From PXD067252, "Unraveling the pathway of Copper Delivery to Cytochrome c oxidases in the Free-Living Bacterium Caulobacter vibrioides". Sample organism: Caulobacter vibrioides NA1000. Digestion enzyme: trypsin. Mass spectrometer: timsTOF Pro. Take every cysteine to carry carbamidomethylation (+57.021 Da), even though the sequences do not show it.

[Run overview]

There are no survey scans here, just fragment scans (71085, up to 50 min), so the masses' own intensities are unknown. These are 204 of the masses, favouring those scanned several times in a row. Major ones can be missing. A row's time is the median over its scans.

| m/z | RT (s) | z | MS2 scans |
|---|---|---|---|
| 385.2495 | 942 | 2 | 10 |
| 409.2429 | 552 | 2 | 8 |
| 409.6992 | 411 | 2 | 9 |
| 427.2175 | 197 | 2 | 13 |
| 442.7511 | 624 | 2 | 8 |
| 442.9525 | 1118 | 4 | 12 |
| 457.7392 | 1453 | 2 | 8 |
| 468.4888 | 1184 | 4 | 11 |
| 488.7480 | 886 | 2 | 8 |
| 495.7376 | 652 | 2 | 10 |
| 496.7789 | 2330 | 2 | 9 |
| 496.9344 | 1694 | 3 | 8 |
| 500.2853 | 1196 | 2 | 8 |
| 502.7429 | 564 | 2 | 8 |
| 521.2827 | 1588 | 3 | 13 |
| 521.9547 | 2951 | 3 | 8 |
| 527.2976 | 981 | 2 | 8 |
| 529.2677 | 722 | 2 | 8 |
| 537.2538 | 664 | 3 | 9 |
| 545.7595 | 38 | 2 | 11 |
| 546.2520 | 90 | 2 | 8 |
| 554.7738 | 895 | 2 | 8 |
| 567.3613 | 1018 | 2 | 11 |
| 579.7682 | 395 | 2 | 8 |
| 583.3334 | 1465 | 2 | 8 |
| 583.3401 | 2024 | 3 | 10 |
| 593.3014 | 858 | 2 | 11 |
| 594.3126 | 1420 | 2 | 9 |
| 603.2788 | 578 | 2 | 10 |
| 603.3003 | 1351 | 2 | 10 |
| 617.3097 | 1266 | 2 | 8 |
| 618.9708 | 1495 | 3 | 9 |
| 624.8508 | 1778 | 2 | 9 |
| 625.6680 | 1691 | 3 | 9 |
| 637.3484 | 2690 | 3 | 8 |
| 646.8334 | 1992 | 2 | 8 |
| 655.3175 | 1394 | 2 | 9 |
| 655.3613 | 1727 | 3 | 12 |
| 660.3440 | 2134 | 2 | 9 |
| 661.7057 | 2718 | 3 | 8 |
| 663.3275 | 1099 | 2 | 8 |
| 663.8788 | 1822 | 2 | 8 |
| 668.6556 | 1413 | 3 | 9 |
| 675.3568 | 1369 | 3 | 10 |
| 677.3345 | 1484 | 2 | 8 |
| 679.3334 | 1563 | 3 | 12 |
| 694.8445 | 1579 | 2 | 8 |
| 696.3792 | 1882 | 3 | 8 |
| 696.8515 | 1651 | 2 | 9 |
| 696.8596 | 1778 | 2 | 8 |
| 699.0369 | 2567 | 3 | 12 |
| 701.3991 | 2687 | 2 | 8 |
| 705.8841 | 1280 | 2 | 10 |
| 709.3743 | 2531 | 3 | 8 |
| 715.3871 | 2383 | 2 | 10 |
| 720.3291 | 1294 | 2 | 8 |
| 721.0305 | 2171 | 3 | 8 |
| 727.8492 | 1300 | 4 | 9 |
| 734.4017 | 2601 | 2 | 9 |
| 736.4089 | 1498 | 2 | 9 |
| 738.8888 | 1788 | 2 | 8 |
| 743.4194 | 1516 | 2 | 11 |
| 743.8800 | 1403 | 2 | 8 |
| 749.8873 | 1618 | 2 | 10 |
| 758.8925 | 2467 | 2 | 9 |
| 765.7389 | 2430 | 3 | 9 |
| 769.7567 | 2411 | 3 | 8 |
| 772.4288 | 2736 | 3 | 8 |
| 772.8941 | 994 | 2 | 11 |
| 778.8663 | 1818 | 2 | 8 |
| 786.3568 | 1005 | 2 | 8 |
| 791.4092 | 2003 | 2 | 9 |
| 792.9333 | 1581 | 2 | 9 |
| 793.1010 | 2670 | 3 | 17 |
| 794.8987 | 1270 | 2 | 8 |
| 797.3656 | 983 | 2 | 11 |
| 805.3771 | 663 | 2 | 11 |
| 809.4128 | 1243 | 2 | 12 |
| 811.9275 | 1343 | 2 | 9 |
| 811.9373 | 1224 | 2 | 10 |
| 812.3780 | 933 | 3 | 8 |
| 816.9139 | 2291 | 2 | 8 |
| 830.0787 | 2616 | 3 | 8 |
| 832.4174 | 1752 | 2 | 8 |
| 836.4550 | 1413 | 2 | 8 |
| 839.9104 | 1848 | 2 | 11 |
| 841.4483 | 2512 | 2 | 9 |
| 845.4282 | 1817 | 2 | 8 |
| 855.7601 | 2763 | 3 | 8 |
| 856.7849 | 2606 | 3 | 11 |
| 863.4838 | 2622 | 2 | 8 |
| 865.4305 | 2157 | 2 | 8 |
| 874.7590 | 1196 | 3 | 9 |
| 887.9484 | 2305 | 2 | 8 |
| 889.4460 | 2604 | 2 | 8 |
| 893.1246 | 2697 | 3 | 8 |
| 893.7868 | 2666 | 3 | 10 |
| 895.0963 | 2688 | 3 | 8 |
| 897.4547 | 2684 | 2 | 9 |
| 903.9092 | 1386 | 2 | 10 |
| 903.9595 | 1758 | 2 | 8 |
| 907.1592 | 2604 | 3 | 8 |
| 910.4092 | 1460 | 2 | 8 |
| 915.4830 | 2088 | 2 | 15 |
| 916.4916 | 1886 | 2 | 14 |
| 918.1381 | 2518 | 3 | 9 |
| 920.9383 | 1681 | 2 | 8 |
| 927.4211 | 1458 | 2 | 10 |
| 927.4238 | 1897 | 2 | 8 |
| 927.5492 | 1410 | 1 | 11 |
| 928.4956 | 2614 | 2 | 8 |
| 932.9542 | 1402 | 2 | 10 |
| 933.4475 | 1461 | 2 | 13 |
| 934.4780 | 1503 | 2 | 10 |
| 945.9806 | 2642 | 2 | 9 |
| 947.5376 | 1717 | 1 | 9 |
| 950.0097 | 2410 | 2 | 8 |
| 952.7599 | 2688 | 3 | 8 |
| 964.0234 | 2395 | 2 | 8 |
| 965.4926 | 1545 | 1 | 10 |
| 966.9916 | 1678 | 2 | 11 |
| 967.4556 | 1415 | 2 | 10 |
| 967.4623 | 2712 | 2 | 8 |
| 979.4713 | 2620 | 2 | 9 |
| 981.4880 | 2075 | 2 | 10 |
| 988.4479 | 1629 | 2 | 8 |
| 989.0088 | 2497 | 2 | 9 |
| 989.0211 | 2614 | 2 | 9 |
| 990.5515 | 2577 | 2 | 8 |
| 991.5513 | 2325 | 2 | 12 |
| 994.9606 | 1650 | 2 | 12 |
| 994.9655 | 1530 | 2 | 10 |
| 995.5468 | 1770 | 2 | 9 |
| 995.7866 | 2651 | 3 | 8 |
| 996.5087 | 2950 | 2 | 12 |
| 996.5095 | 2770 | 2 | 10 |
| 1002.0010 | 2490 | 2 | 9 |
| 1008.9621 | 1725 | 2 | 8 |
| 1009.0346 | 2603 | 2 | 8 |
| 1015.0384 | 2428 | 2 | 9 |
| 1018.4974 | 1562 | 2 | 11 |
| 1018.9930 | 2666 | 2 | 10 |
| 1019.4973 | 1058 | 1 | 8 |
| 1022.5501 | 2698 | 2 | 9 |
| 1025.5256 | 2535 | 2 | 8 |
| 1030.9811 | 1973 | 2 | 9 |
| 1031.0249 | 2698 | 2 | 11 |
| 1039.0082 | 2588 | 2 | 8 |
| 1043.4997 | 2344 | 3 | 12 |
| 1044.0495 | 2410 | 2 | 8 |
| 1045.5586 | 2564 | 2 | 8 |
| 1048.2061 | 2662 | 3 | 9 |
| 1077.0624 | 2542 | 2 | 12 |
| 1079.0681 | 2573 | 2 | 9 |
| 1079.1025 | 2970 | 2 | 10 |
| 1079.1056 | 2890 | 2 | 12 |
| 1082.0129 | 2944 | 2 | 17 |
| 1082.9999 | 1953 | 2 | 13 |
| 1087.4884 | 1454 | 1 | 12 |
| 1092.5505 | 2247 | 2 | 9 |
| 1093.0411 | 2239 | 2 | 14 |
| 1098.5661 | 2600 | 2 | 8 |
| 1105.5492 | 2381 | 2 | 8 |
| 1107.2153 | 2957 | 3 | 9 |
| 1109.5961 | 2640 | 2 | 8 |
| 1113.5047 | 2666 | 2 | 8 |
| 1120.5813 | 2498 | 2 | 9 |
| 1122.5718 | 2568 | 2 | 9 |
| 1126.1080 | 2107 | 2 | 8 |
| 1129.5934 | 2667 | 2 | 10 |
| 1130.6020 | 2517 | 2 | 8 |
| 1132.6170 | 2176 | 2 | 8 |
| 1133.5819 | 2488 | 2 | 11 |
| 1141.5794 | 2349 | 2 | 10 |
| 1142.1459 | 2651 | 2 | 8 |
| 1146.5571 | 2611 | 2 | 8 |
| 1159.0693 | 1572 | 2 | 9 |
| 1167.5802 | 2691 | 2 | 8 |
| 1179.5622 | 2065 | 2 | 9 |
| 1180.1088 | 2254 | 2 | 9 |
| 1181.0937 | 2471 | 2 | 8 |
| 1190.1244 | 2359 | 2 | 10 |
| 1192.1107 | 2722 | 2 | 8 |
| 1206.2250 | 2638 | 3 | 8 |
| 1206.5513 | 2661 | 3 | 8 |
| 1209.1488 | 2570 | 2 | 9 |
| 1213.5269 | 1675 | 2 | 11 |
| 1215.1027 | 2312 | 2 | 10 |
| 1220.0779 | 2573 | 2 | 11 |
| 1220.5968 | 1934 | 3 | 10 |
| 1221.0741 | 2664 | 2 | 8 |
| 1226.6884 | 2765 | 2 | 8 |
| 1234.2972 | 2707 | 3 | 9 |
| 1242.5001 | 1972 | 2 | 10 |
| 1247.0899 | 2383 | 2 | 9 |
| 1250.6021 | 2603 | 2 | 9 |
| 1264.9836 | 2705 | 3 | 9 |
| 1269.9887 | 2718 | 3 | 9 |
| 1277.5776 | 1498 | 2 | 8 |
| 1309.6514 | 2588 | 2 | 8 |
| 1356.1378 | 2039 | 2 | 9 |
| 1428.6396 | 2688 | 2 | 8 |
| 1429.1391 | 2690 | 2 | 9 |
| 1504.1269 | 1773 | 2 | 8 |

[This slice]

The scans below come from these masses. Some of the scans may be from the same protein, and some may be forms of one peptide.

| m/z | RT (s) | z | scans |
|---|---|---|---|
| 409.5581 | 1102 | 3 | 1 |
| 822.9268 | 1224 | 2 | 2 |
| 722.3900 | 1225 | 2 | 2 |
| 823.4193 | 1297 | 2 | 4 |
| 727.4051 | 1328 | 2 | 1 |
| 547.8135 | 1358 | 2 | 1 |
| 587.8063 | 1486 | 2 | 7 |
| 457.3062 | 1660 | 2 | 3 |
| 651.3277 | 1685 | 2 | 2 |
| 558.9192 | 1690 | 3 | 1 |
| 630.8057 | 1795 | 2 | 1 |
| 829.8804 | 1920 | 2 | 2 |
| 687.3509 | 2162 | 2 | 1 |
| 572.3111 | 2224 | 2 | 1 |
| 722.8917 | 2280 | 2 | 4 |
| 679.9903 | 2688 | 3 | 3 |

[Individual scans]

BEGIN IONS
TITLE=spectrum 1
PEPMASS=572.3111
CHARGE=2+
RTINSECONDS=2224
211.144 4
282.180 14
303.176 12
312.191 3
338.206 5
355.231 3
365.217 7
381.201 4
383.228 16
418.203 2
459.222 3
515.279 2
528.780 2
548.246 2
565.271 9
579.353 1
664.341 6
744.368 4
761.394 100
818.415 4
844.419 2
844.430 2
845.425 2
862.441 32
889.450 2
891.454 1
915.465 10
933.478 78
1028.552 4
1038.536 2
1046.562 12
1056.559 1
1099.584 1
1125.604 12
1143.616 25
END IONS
Best match: PIATPVFDGAR
How sure: 99%
Protein: DNA-directed RNA polymerase subunit beta (rpoB, B8GZW7)
Labelled peaks:
  211.14 b2
  282.18 b3
  303.18 y3
  355.23 a4
  365.22 b4-H2O
  381.20 y7++
  383.23 b4
  418.20 y4
  459.22 PVFD internal
  548.25 y5-NH3
  565.27 y5
  579.35 b6
  664.34 y6
  744.37 y7-NH3
  761.39 y7
  844.43 y8-H2O
  862.44 y8
  915.47 y9-H2O
  933.48 y9
  1028.55 y10-H2O
  1046.56 y10
  1143.62 p

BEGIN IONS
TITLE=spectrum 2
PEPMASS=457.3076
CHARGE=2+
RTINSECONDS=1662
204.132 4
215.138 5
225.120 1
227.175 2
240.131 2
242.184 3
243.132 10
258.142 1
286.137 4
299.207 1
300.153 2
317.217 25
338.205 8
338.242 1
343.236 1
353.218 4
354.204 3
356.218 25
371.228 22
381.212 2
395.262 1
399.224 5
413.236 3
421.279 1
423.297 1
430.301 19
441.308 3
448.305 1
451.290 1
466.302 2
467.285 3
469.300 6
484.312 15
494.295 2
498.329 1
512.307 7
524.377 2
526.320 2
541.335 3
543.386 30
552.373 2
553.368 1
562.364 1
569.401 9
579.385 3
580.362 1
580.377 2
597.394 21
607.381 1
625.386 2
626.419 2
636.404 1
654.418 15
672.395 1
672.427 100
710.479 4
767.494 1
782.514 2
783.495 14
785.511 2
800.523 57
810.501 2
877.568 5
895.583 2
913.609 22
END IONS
Best match: LKELLIGK
How sure: 99%
Protein: DNA-directed RNA polymerase subunit beta (rpoB, B8GZW7)
Labelled peaks:
  204.13 y2
  215.14 EL-CO internal
  227.18 LL internal
  242.18 b2
  243.13 EL internal
  258.14 KE internal
  299.21 y3-H2O
  317.22 y3
  338.21 ELL-H2O internal
  343.24 a3
  353.22 b3-H2O
  354.20 b3-NH3
  356.22 ELL internal
  371.23 b3
  430.30 y4
  448.31 p-H2O++
  466.30 b4-H2O
  467.29 b4-NH3
  469.30 ELLI internal
  484.31 b4
  543.39 y5
  569.40 a5
  579.39 b5-H2O
  597.39 b5
  654.42 y6-H2O
  672.43 y6
  710.48 b6
  767.49 b7
  782.51 y7-H2O
  783.50 y7-NH3
  800.52 y7
  913.61 p

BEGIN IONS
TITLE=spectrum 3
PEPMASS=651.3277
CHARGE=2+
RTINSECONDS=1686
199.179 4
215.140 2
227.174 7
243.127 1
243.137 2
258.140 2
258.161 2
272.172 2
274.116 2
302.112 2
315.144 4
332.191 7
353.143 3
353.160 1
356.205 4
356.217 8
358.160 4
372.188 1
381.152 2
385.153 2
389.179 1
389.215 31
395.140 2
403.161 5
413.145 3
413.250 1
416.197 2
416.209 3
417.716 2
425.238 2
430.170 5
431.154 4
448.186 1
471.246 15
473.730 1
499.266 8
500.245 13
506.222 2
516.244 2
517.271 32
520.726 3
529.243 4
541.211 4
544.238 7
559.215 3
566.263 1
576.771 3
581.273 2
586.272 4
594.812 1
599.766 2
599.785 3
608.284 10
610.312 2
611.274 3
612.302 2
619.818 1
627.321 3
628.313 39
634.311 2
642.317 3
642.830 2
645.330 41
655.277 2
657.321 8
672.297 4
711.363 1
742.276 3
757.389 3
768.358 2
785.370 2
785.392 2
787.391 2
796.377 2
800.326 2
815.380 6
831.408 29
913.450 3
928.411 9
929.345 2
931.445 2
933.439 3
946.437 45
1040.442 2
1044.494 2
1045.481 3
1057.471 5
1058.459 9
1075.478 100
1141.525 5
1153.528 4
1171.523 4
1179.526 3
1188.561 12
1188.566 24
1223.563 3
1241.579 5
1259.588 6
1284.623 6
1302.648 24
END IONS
Best match: LLEDWQQGGQK
How sure: 99%
Protein: DNA-directed RNA polymerase subunit beta (rpoB, B8GZW7)
Labelled peaks:
  199.18 a2
  227.17 b2
  258.14 y2-NH3
  274.12 DW-CO internal
  302.11 DW internal
  315.14 WQ internal
  332.19 y3
  356.22 b3
  358.16 LED internal
  372.19 y4-NH3
  389.22 y4
  413.15 EDW-H2O internal
  416.21 y7++
  430.17 DWQ internal
  431.15 EDW internal
  471.25 b4
  473.73 y8++
  500.25 y5-NH3
  517.27 y5
  529.24 y9-H2O++
  544.24 LEDW internal
  559.22 EDWQ internal
  586.27 y10-NH3++
  628.31 y6-NH3
  642.32 p-H2O++
  645.33 y6
  657.32 b5
  757.39 a6
  768.36 b6-NH3
  785.39 b6
  831.41 y7
  913.45 b7
  928.41 y8-H2O
  946.44 y8
  1057.47 y9-H2O
  1058.46 y9-NH3
  1075.48 y9
  1171.52 y10-NH3
  1188.57 y10

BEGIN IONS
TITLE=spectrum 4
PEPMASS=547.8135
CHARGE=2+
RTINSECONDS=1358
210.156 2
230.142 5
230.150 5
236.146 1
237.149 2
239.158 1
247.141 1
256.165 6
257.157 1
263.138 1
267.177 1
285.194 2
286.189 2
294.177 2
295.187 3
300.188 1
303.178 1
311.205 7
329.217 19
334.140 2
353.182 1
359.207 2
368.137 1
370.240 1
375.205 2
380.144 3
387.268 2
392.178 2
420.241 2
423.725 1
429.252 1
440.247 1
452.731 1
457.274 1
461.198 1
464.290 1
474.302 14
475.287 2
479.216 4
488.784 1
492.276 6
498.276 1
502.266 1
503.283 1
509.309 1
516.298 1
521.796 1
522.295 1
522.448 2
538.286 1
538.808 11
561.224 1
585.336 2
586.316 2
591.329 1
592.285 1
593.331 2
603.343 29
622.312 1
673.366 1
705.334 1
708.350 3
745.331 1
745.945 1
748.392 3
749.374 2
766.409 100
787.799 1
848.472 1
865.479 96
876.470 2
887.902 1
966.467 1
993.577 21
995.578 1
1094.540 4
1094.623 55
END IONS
Best match: TKVYESIVR
How sure: 99%
Protein: DNA-directed RNA polymerase subunit beta (rpoB, B8GZW7)
Labelled peaks:
  230.15 b2
  257.16 y2-NH3
  263.14 VY internal
  300.19 SIV internal
  311.21 b3-H2O
  329.22 b3
  370.24 y3-NH3
  380.14 YES internal
  387.27 y3
  392.18 VYE internal
  457.27 y4-NH3
  474.30 y4
  488.78 y8-NH3++
  492.28 b4
  538.81 p-H2O++
  585.34 y5-H2O
  586.32 y5-NH3
  603.34 y5
  708.35 b6
  748.39 y6-H2O
  749.37 y6-NH3
  766.41 y6
  865.48 y7
  993.58 y8
  1094.62 p

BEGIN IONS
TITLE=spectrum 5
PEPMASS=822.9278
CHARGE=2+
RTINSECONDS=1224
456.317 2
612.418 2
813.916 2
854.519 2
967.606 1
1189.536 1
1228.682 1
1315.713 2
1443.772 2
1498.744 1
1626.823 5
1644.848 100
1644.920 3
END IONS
Best match: SNQSTCINQRPLVK
How sure: 90%
Protein: DNA-directed RNA polymerase subunit beta (rpoB, B8GZW7)
Labelled peaks:
  456.32 y4
  612.42 y5
  813.92 p-H2O++
  854.52 y7
  967.61 y8
  1189.54 b10
  1228.68 y10
  1315.71 y11
  1443.77 y12
  1498.74 b13
  1644.85 p

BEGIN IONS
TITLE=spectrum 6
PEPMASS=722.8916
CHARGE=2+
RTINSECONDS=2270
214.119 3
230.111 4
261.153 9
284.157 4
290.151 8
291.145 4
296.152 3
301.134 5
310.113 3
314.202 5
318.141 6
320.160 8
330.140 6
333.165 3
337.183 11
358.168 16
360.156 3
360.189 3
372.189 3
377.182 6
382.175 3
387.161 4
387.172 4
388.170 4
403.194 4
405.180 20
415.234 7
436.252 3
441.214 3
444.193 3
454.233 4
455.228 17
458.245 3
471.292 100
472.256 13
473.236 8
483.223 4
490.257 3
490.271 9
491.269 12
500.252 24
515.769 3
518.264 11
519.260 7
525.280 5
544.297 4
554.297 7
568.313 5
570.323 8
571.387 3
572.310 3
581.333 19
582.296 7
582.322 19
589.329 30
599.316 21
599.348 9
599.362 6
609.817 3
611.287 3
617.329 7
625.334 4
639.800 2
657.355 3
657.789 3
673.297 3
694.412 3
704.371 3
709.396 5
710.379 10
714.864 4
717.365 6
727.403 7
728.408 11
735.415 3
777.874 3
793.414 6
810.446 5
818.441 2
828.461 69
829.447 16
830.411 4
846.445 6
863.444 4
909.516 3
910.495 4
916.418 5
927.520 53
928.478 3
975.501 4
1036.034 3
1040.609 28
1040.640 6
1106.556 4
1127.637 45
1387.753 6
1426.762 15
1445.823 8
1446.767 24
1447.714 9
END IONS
Best match: GPYSLVTQQPLGGK
How sure: 99%
Protein: DNA-directed RNA polymerase subunit beta (rpoB, B8GZW7)
Labelled peaks:
  230.11 TQ internal
  261.15 y3
  290.15 a3
  318.14 b3
  377.18 a4
  387.16 b4-H2O
  405.18 b4
  471.29 y5
  500.25 b5-H2O
  518.26 b5
  582.32 y6-NH3
  589.33 a6
  599.32 b6-H2O
  599.35 y6
  617.33 b6
  710.38 y7-NH3
  727.40 y7
  810.45 y8-H2O
  818.44 a8
  828.46 y8
  846.45 b8
  909.52 y9-H2O
  910.50 y9-NH3
  927.52 y9
  1040.61 y10
  1127.64 y11
  1387.75 y13

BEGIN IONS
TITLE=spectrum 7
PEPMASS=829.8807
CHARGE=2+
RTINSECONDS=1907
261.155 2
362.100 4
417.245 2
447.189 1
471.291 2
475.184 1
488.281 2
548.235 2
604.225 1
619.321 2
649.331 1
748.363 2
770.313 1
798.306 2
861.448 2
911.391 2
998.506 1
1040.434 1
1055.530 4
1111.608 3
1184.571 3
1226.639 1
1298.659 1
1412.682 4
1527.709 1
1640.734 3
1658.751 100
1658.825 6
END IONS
Best match: MDDIEGHLEMAGVNK
How sure: 99%
Protein: DNA-directed RNA polymerase subunit beta (rpoB, B8GZW7)
Labelled peaks:
  261.16 y2
  362.10 b3
  417.25 y4
  447.19 b8-H2O++
  475.18 b4
  488.28 y5
  604.23 b5
  619.32 y6
  649.33 y12++
  748.36 y7
  770.31 a7
  798.31 b7
  861.45 y8
  911.39 b8
  998.51 y9
  1040.43 b9
  1055.53 y10
  1184.57 y11
  1412.68 y13
  1527.71 y14
  1658.75 p
Another precursor seems to contribute: VEGFDPSTVQQPINK/2 at m/z 829.92, with y4 471.29, b5 548.24, y10 1111.61, y11 1226.64

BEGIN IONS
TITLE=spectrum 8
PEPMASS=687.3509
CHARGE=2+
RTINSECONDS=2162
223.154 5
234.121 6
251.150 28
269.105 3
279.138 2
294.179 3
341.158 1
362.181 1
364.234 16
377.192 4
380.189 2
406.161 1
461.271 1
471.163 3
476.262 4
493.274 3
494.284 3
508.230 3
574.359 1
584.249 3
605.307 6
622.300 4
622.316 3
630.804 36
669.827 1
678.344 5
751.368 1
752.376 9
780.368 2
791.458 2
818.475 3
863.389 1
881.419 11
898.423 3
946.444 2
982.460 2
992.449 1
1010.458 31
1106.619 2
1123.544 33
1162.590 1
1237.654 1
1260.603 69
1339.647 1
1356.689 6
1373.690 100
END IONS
Best match: IHIEEFEVMAR
How sure: 99%
Protein: DNA-directed RNA polymerase subunit beta (rpoB, B8GZW7)
Labelled peaks:
  223.15 a2
  251.15 b2
  362.18 HIE-H2O internal
  364.23 b3
  377.19 y3
  380.19 HIE internal
  406.16 EEF internal
  476.26 y4
  493.27 b4
  605.31 y5
  622.30 y10-NH3++
  622.32 b5
  630.80 y10++
  678.34 p-H2O++
  751.37 b6-H2O
  752.38 y6
  881.42 y7
  898.42 b7
  992.45 y8-H2O
  1010.46 y8
  1123.54 y9
  1260.60 y10
  1373.69 p

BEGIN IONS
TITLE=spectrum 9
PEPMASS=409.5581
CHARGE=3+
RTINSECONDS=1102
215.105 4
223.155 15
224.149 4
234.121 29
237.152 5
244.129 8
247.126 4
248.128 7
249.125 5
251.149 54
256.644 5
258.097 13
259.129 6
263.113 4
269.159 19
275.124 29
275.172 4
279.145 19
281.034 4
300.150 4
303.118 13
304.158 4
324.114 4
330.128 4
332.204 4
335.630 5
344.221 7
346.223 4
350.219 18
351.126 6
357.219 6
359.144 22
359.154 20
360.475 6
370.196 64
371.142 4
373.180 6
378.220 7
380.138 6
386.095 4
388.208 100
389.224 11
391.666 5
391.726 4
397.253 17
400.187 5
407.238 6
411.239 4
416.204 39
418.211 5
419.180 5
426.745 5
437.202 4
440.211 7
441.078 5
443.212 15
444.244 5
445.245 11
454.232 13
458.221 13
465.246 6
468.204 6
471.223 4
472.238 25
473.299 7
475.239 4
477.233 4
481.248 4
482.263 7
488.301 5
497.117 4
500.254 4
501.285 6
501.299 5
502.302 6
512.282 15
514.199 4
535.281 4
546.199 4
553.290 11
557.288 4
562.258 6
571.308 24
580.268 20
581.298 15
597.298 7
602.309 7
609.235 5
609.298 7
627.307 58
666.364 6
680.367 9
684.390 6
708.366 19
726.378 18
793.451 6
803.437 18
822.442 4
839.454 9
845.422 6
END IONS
Best match: LHHLVDDKIH
How sure: 99%
Protein: DNA-directed RNA polymerase subunit beta (rpoB, B8GZW7)
Labelled peaks:
  223.16 a2
  248.13 y4-NH3++
  251.15 b2
  256.64 y4++
  269.16 y2
  330.13 VDD internal
  350.22 HLV internal
  359.15 DDK internal
  370.20 b3-H2O
  388.21 b3
  397.25 y3
  443.21 LVDD internal
  458.22 VDDK internal
  465.25 HLVD internal
  472.24 DDKI internal
  473.30 a4
  501.30 b4
  512.28 y4
  557.29 y9++
  609.30 y5-H2O
  627.31 y5
  708.37 y6-H2O
  726.38 y6
  822.44 y7-NH3
  839.45 y7

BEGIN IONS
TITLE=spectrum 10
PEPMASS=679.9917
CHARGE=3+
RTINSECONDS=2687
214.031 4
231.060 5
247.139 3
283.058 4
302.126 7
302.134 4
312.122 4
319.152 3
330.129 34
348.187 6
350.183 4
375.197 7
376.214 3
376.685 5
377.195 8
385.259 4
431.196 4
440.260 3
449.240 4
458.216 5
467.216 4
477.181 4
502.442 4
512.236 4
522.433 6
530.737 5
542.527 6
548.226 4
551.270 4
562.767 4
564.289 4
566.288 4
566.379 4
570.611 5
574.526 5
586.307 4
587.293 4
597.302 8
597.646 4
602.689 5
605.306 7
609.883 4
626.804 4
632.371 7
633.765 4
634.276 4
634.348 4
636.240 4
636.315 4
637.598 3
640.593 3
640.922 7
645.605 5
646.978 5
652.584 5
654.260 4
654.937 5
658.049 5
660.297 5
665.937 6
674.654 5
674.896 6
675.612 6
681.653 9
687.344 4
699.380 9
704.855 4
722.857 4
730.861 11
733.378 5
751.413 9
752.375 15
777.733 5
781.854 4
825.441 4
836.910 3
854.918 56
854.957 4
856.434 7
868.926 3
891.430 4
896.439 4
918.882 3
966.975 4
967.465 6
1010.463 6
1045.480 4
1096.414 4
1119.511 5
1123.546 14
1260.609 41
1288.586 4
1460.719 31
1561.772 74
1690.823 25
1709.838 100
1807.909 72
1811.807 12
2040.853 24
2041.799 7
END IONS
Against scan 8, the neutral mass is about 664.27 Da heavier. Shared peaks include scan 8's y3, y5, y6, y8, y9 and y10.
Best match: DDVFTSIHIEEFEVMAR
How sure: 99%
Protein: DNA-directed RNA polymerase subunit beta (rpoB, B8GZW7)
Labelled peaks:
  231.06 b2
  302.13 a3
  312.12 b3-H2O
  330.13 b3
  376.69 y6++
  377.20 y3
  431.20 EVMA internal
  449.24 FTSI internal
  458.22 b8++
  587.29 y5-H2O
  605.31 y5
  687.34 y11++
  730.86 y12++
  752.38 y6
  781.85 b13++
  854.92 y14++
  1010.46 y8
  1123.55 y9
  1260.61 y10
  1460.72 y12
  1561.77 y13
  1690.82 y14-H2O
  1807.91 y15

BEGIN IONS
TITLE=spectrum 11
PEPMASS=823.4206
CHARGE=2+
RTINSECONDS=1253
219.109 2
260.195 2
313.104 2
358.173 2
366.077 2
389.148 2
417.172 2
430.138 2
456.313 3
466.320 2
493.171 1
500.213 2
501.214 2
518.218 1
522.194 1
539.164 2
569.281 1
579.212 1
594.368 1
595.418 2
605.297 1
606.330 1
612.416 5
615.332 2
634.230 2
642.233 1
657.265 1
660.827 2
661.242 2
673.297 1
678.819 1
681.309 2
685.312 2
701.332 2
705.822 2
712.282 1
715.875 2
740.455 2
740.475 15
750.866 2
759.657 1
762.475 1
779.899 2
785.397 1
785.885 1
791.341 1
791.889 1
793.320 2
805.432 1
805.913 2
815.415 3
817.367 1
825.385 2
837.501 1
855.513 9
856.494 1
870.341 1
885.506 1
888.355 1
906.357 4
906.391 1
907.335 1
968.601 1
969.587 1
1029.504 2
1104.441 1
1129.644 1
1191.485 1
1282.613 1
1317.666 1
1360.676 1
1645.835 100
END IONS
Compared with scan 5, the neutral mass is about 0.99 Da heavier. Recurring here: scan 5's y4 and y5. Moved by the same mass: scan 5's y7 to 855.51, y8 to 968.60.
Best match: SNQSTCIN(deam)QRPLVK
How sure: 98%
Protein: DNA-directed RNA polymerase subunit beta (rpoB, B8GZW7)
Labelled peaks:
  389.15 CIN(deam) internal
  417.17 b4
  456.31 y4
  500.21 b5-H2O
  518.22 b5
  606.33 y10-H2O++
  612.42 y5
  615.33 y10++
  740.48 y6
  779.90 y13++
  791.34 b7
  855.51 y7
  888.36 b8-H2O
  906.36 b8
  968.60 y8
  1645.84 p

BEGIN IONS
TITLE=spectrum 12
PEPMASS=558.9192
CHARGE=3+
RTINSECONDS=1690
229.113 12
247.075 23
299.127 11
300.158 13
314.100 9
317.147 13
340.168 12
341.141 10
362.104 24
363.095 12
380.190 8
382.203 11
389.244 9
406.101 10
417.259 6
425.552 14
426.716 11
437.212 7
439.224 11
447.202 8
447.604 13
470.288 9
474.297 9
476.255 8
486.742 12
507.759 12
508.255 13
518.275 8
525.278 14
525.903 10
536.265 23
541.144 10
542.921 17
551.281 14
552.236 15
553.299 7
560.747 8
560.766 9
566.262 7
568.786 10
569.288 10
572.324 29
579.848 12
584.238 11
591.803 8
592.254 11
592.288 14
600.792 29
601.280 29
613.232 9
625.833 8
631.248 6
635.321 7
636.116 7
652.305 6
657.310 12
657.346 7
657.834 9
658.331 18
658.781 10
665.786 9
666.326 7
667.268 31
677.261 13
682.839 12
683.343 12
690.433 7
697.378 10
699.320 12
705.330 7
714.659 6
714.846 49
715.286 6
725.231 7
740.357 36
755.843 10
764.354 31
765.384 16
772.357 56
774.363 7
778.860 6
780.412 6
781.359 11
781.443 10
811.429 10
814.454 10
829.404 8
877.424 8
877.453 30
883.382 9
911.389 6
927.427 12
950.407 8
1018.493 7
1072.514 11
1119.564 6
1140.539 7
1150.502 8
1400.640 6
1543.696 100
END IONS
Relative to scan 7, this peptide measures about 15.99 Da heavier. The peaks in common include that scan's b3 and b8. Shifted by that mass: scan 7's y6 to 635.32, y7 to 764.35, y8 to 877.45, y14 to 1543.70.
Best match: MDDIEGHLEM(ox)AGVNK
How sure: 99%
Protein: DNA-directed RNA polymerase subunit beta (rpoB, B8GZW7)
Labelled peaks:
  247.08 b2
  300.16 IEG internal
  362.10 b3
  380.19 HLE internal
  437.21 IEGH internal
  439.22 y8++
  447.20 b8-H2O++
  507.76 y9++
  536.27 y10++
  568.79 y11-CH4SO++
  569.29 y11-CH4SO++ isotope
  600.79 y11++
  635.32 y6
  714.85 y13++
  740.36 y14-CH4SO++
  764.35 y7
  772.36 y14++
  877.45 y8
  911.39 b8
  1543.70 y14

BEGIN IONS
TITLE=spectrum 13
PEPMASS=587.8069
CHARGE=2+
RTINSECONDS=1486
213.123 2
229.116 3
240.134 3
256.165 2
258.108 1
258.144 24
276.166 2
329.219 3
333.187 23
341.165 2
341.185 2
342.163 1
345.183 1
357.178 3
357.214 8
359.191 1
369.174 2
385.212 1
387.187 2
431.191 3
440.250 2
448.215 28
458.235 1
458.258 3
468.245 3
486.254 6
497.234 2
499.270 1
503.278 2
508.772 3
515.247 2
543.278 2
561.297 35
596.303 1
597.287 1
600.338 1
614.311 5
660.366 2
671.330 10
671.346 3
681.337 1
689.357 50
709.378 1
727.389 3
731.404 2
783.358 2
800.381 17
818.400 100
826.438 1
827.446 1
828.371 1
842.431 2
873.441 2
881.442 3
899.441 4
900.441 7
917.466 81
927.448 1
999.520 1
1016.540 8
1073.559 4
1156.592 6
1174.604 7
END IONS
Best match: TGVVEQIDGTR
How sure: 99%
Protein: DNA-directed RNA polymerase subunit beta (rpoB, B8GZW7)
Labelled peaks:
  229.12 VE internal
  240.13 b3-H2O
  256.17 GVV internal
  258.11 EQ internal
  258.14 b3
  276.17 y2
  329.22 a4
  333.19 y3
  345.18 y6++
  357.18 VEQ internal
  357.21 b4
  387.19 IDGT internal
  431.19 y4-NH3
  448.22 y4
  458.26 a5
  468.25 b5-H2O
  486.25 b5
  508.77 y9++
  561.30 y5
  596.30 b6-H2O
  597.29 b6-NH3
  614.31 b6
  671.35 y6-H2O
  689.36 y6
  709.38 b7-H2O
  727.39 b7
  800.38 y7-H2O
  818.40 y7
  842.43 b8
  881.44 b9-H2O
  899.44 b9
  900.44 y8-NH3
  917.47 y8
  999.52 y9-NH3
  1016.54 y9
  1073.56 y10
  1174.60 p

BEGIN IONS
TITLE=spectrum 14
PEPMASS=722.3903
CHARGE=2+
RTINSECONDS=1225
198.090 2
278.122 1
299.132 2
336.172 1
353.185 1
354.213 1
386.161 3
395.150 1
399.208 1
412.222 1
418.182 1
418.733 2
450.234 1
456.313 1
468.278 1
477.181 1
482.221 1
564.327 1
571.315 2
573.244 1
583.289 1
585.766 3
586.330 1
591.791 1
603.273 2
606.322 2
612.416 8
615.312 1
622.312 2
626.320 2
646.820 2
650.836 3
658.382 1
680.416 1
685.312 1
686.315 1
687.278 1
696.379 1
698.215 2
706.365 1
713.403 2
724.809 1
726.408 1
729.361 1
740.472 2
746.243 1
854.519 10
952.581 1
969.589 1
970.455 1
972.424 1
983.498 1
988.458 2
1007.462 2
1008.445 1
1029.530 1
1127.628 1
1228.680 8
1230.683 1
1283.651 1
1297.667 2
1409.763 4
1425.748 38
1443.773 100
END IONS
Compared with scan 5, the neutral mass is about 201.08 Da lighter. Shared peaks include scan 5's y4, y5, y7 and y10. Shifted by that mass: that scan's b10 to 988.46 (b8 here), b13 to 1297.67 (b11 here).
Best match: QSTCINQRPLVK
How sure: 99%
Protein: DNA-directed RNA polymerase subunit beta (rpoB, B8GZW7)
Labelled peaks:
  198.09 b2-H2O
  299.13 b3-H2O
  456.31 y4
  477.18 b4
  564.33 y9++
  573.24 b5-NH3
  606.32 y10-NH3++
  612.42 y5
  687.28 b6-NH3
  740.47 y6
  854.52 y7
  970.46 b8-H2O
  988.46 b8
  1127.63 y9
  1228.68 y10
  1297.67 b11
  1443.77 p

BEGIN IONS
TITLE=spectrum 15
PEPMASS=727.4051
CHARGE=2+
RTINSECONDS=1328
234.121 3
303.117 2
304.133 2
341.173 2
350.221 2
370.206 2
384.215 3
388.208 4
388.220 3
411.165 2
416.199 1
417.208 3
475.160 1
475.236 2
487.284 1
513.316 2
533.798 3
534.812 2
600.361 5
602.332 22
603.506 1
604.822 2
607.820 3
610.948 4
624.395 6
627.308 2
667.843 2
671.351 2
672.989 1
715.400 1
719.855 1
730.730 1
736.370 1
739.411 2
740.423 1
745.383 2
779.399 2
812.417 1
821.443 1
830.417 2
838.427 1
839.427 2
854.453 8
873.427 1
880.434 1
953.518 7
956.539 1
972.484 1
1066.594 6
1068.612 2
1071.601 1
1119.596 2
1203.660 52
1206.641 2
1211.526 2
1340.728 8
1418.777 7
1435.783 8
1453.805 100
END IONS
Relative to scan 9, the neutral mass is about 227.14 Da heavier. Recurring here: scan 9's b3. Shifted by that mass: scan 9's y3 to 624.40 (y5 here), y4 to 739.41 (y6 here), y5 to 854.45 (y7 here), y6 to 953.52 (y8 here), y7 to 1066.59 (y9 here).
Best match: LHHLVDDKIHAR
How sure: 99%
Protein: DNA-directed RNA polymerase subunit beta (rpoB, B8GZW7)
Labelled peaks:
  350.22 HLV internal
  388.21 b3
  533.80 y9++
  600.36 b5
  602.33 y10++
  604.82 b10++
  624.40 y5
  715.40 b6
  739.41 y6
  812.42 b7-H2O
  830.42 b7
  854.45 y7
  953.52 y8
  1066.59 y9
  1071.60 b9
  1203.66 y10
  1340.73 y11
  1453.81 p

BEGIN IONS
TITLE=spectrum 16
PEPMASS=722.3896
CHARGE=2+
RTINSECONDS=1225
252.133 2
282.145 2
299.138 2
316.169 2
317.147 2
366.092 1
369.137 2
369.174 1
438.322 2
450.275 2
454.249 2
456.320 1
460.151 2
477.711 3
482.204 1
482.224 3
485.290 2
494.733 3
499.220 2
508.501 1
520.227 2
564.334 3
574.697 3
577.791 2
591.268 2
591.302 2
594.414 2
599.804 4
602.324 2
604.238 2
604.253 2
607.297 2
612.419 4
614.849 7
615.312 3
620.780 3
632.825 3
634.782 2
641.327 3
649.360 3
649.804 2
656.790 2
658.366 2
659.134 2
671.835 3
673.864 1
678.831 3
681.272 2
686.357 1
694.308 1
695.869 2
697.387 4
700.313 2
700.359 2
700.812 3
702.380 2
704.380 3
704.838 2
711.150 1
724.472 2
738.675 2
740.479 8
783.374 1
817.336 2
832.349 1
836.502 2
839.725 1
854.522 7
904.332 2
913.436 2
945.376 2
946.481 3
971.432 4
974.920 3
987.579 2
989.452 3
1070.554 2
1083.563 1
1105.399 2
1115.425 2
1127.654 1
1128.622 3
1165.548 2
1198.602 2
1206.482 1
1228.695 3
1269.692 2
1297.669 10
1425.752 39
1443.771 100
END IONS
The same precursor as scan 14 and at about the same time. Shared peaks include that scan's b11, y4, y5, y6, y7 and y10.
Best match: QSTCINQRPLVK
How sure: 99%
Protein: DNA-directed RNA polymerase subunit beta (rpoB, B8GZW7)
Labelled peaks:
  299.14 b3-H2O
  317.15 b3
  456.32 y4
  460.15 b4-NH3
  494.73 b8++
  599.80 b10++
  612.42 y5
  614.85 y10++
  649.36 y11-H2O++
  658.37 y11++
  740.48 y6
  832.35 b7
  854.52 y7
  971.43 b8-NH3
  1127.65 y9
  1198.60 b10
  1228.70 y10
  1297.67 b11
  1443.77 p

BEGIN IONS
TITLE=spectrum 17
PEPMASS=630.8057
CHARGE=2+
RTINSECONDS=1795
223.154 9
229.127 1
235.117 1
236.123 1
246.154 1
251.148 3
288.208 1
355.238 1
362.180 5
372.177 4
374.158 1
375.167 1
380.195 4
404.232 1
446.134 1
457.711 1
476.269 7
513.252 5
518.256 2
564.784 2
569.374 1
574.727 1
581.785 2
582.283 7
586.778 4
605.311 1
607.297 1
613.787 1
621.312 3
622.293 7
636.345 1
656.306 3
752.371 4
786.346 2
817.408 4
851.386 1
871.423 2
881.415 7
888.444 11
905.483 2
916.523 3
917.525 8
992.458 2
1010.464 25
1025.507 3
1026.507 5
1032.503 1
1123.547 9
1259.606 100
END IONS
Compared with scan 8, the neutral mass is about 113.09 Da lighter. Shared peaks include scan 8's y4, y5, y6, y7, y8 and y9. Shifted by that mass: that scan's b3 to 251.15 (b2 here).
Best match: HIEEFEVMAR
How sure: 99%
Protein: DNA-directed RNA polymerase subunit beta (rpoB, B8GZW7)
Labelled peaks:
  223.15 a2
  229.13 y2-NH3
  246.15 y2
  251.15 b2
  362.18 b3-H2O
  372.18 IEE internal
  380.20 b3
  476.27 y4
  605.31 y5
  622.29 p-NH3++
  656.31 b5
  752.37 y6
  881.42 y7
  992.46 y8-H2O
  1010.46 y8
  1123.55 y9

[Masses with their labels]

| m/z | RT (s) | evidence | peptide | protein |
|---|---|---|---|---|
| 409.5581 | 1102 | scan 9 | LHHLVDDKIH | rpoB |
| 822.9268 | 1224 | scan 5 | SNQSTCINQRPLVK | rpoB |
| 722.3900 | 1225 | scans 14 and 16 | QSTCINQRPLVK | rpoB |
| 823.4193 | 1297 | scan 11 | SNQSTCIN(deam)QRPLVK | rpoB |
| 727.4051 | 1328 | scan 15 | LHHLVDDKIHAR | rpoB |
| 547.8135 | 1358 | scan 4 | TKVYESIVR | rpoB |
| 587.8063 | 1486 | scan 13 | TGVVEQIDGTR | rpoB |
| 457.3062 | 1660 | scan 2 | LKELLIGK | rpoB |
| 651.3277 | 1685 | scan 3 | LLEDWQQGGQK | rpoB |
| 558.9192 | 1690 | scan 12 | MDDIEGHLEM(ox)AGVNK | rpoB |
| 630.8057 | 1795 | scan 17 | HIEEFEVMAR | rpoB |
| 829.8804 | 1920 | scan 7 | MDDIEGHLEMAGVNK | rpoB |
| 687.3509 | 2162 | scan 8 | IHIEEFEVMAR | rpoB |
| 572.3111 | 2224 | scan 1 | PIATPVFDGAR | rpoB |
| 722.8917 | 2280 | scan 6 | GPYSLVTQQPLGGK | rpoB |
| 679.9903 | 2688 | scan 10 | DDVFTSIHIEEFEVMAR | rpoB |

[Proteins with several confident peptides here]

- Scans 1, 2, 3, 4, 5, 6, 7, 8, 9, 10, 11, 12, 13, 14, 15, 16 and 17: 14 peptides of DNA-directed RNA polymerase subunit beta (rpoB, B8GZW7). These scans cover residues 728-738, 765-778, 831-847, 981-988, 1149-1159, 1195-1220, 1249-1260, 1263-1276 and 1316-1324 of its 1356 residues.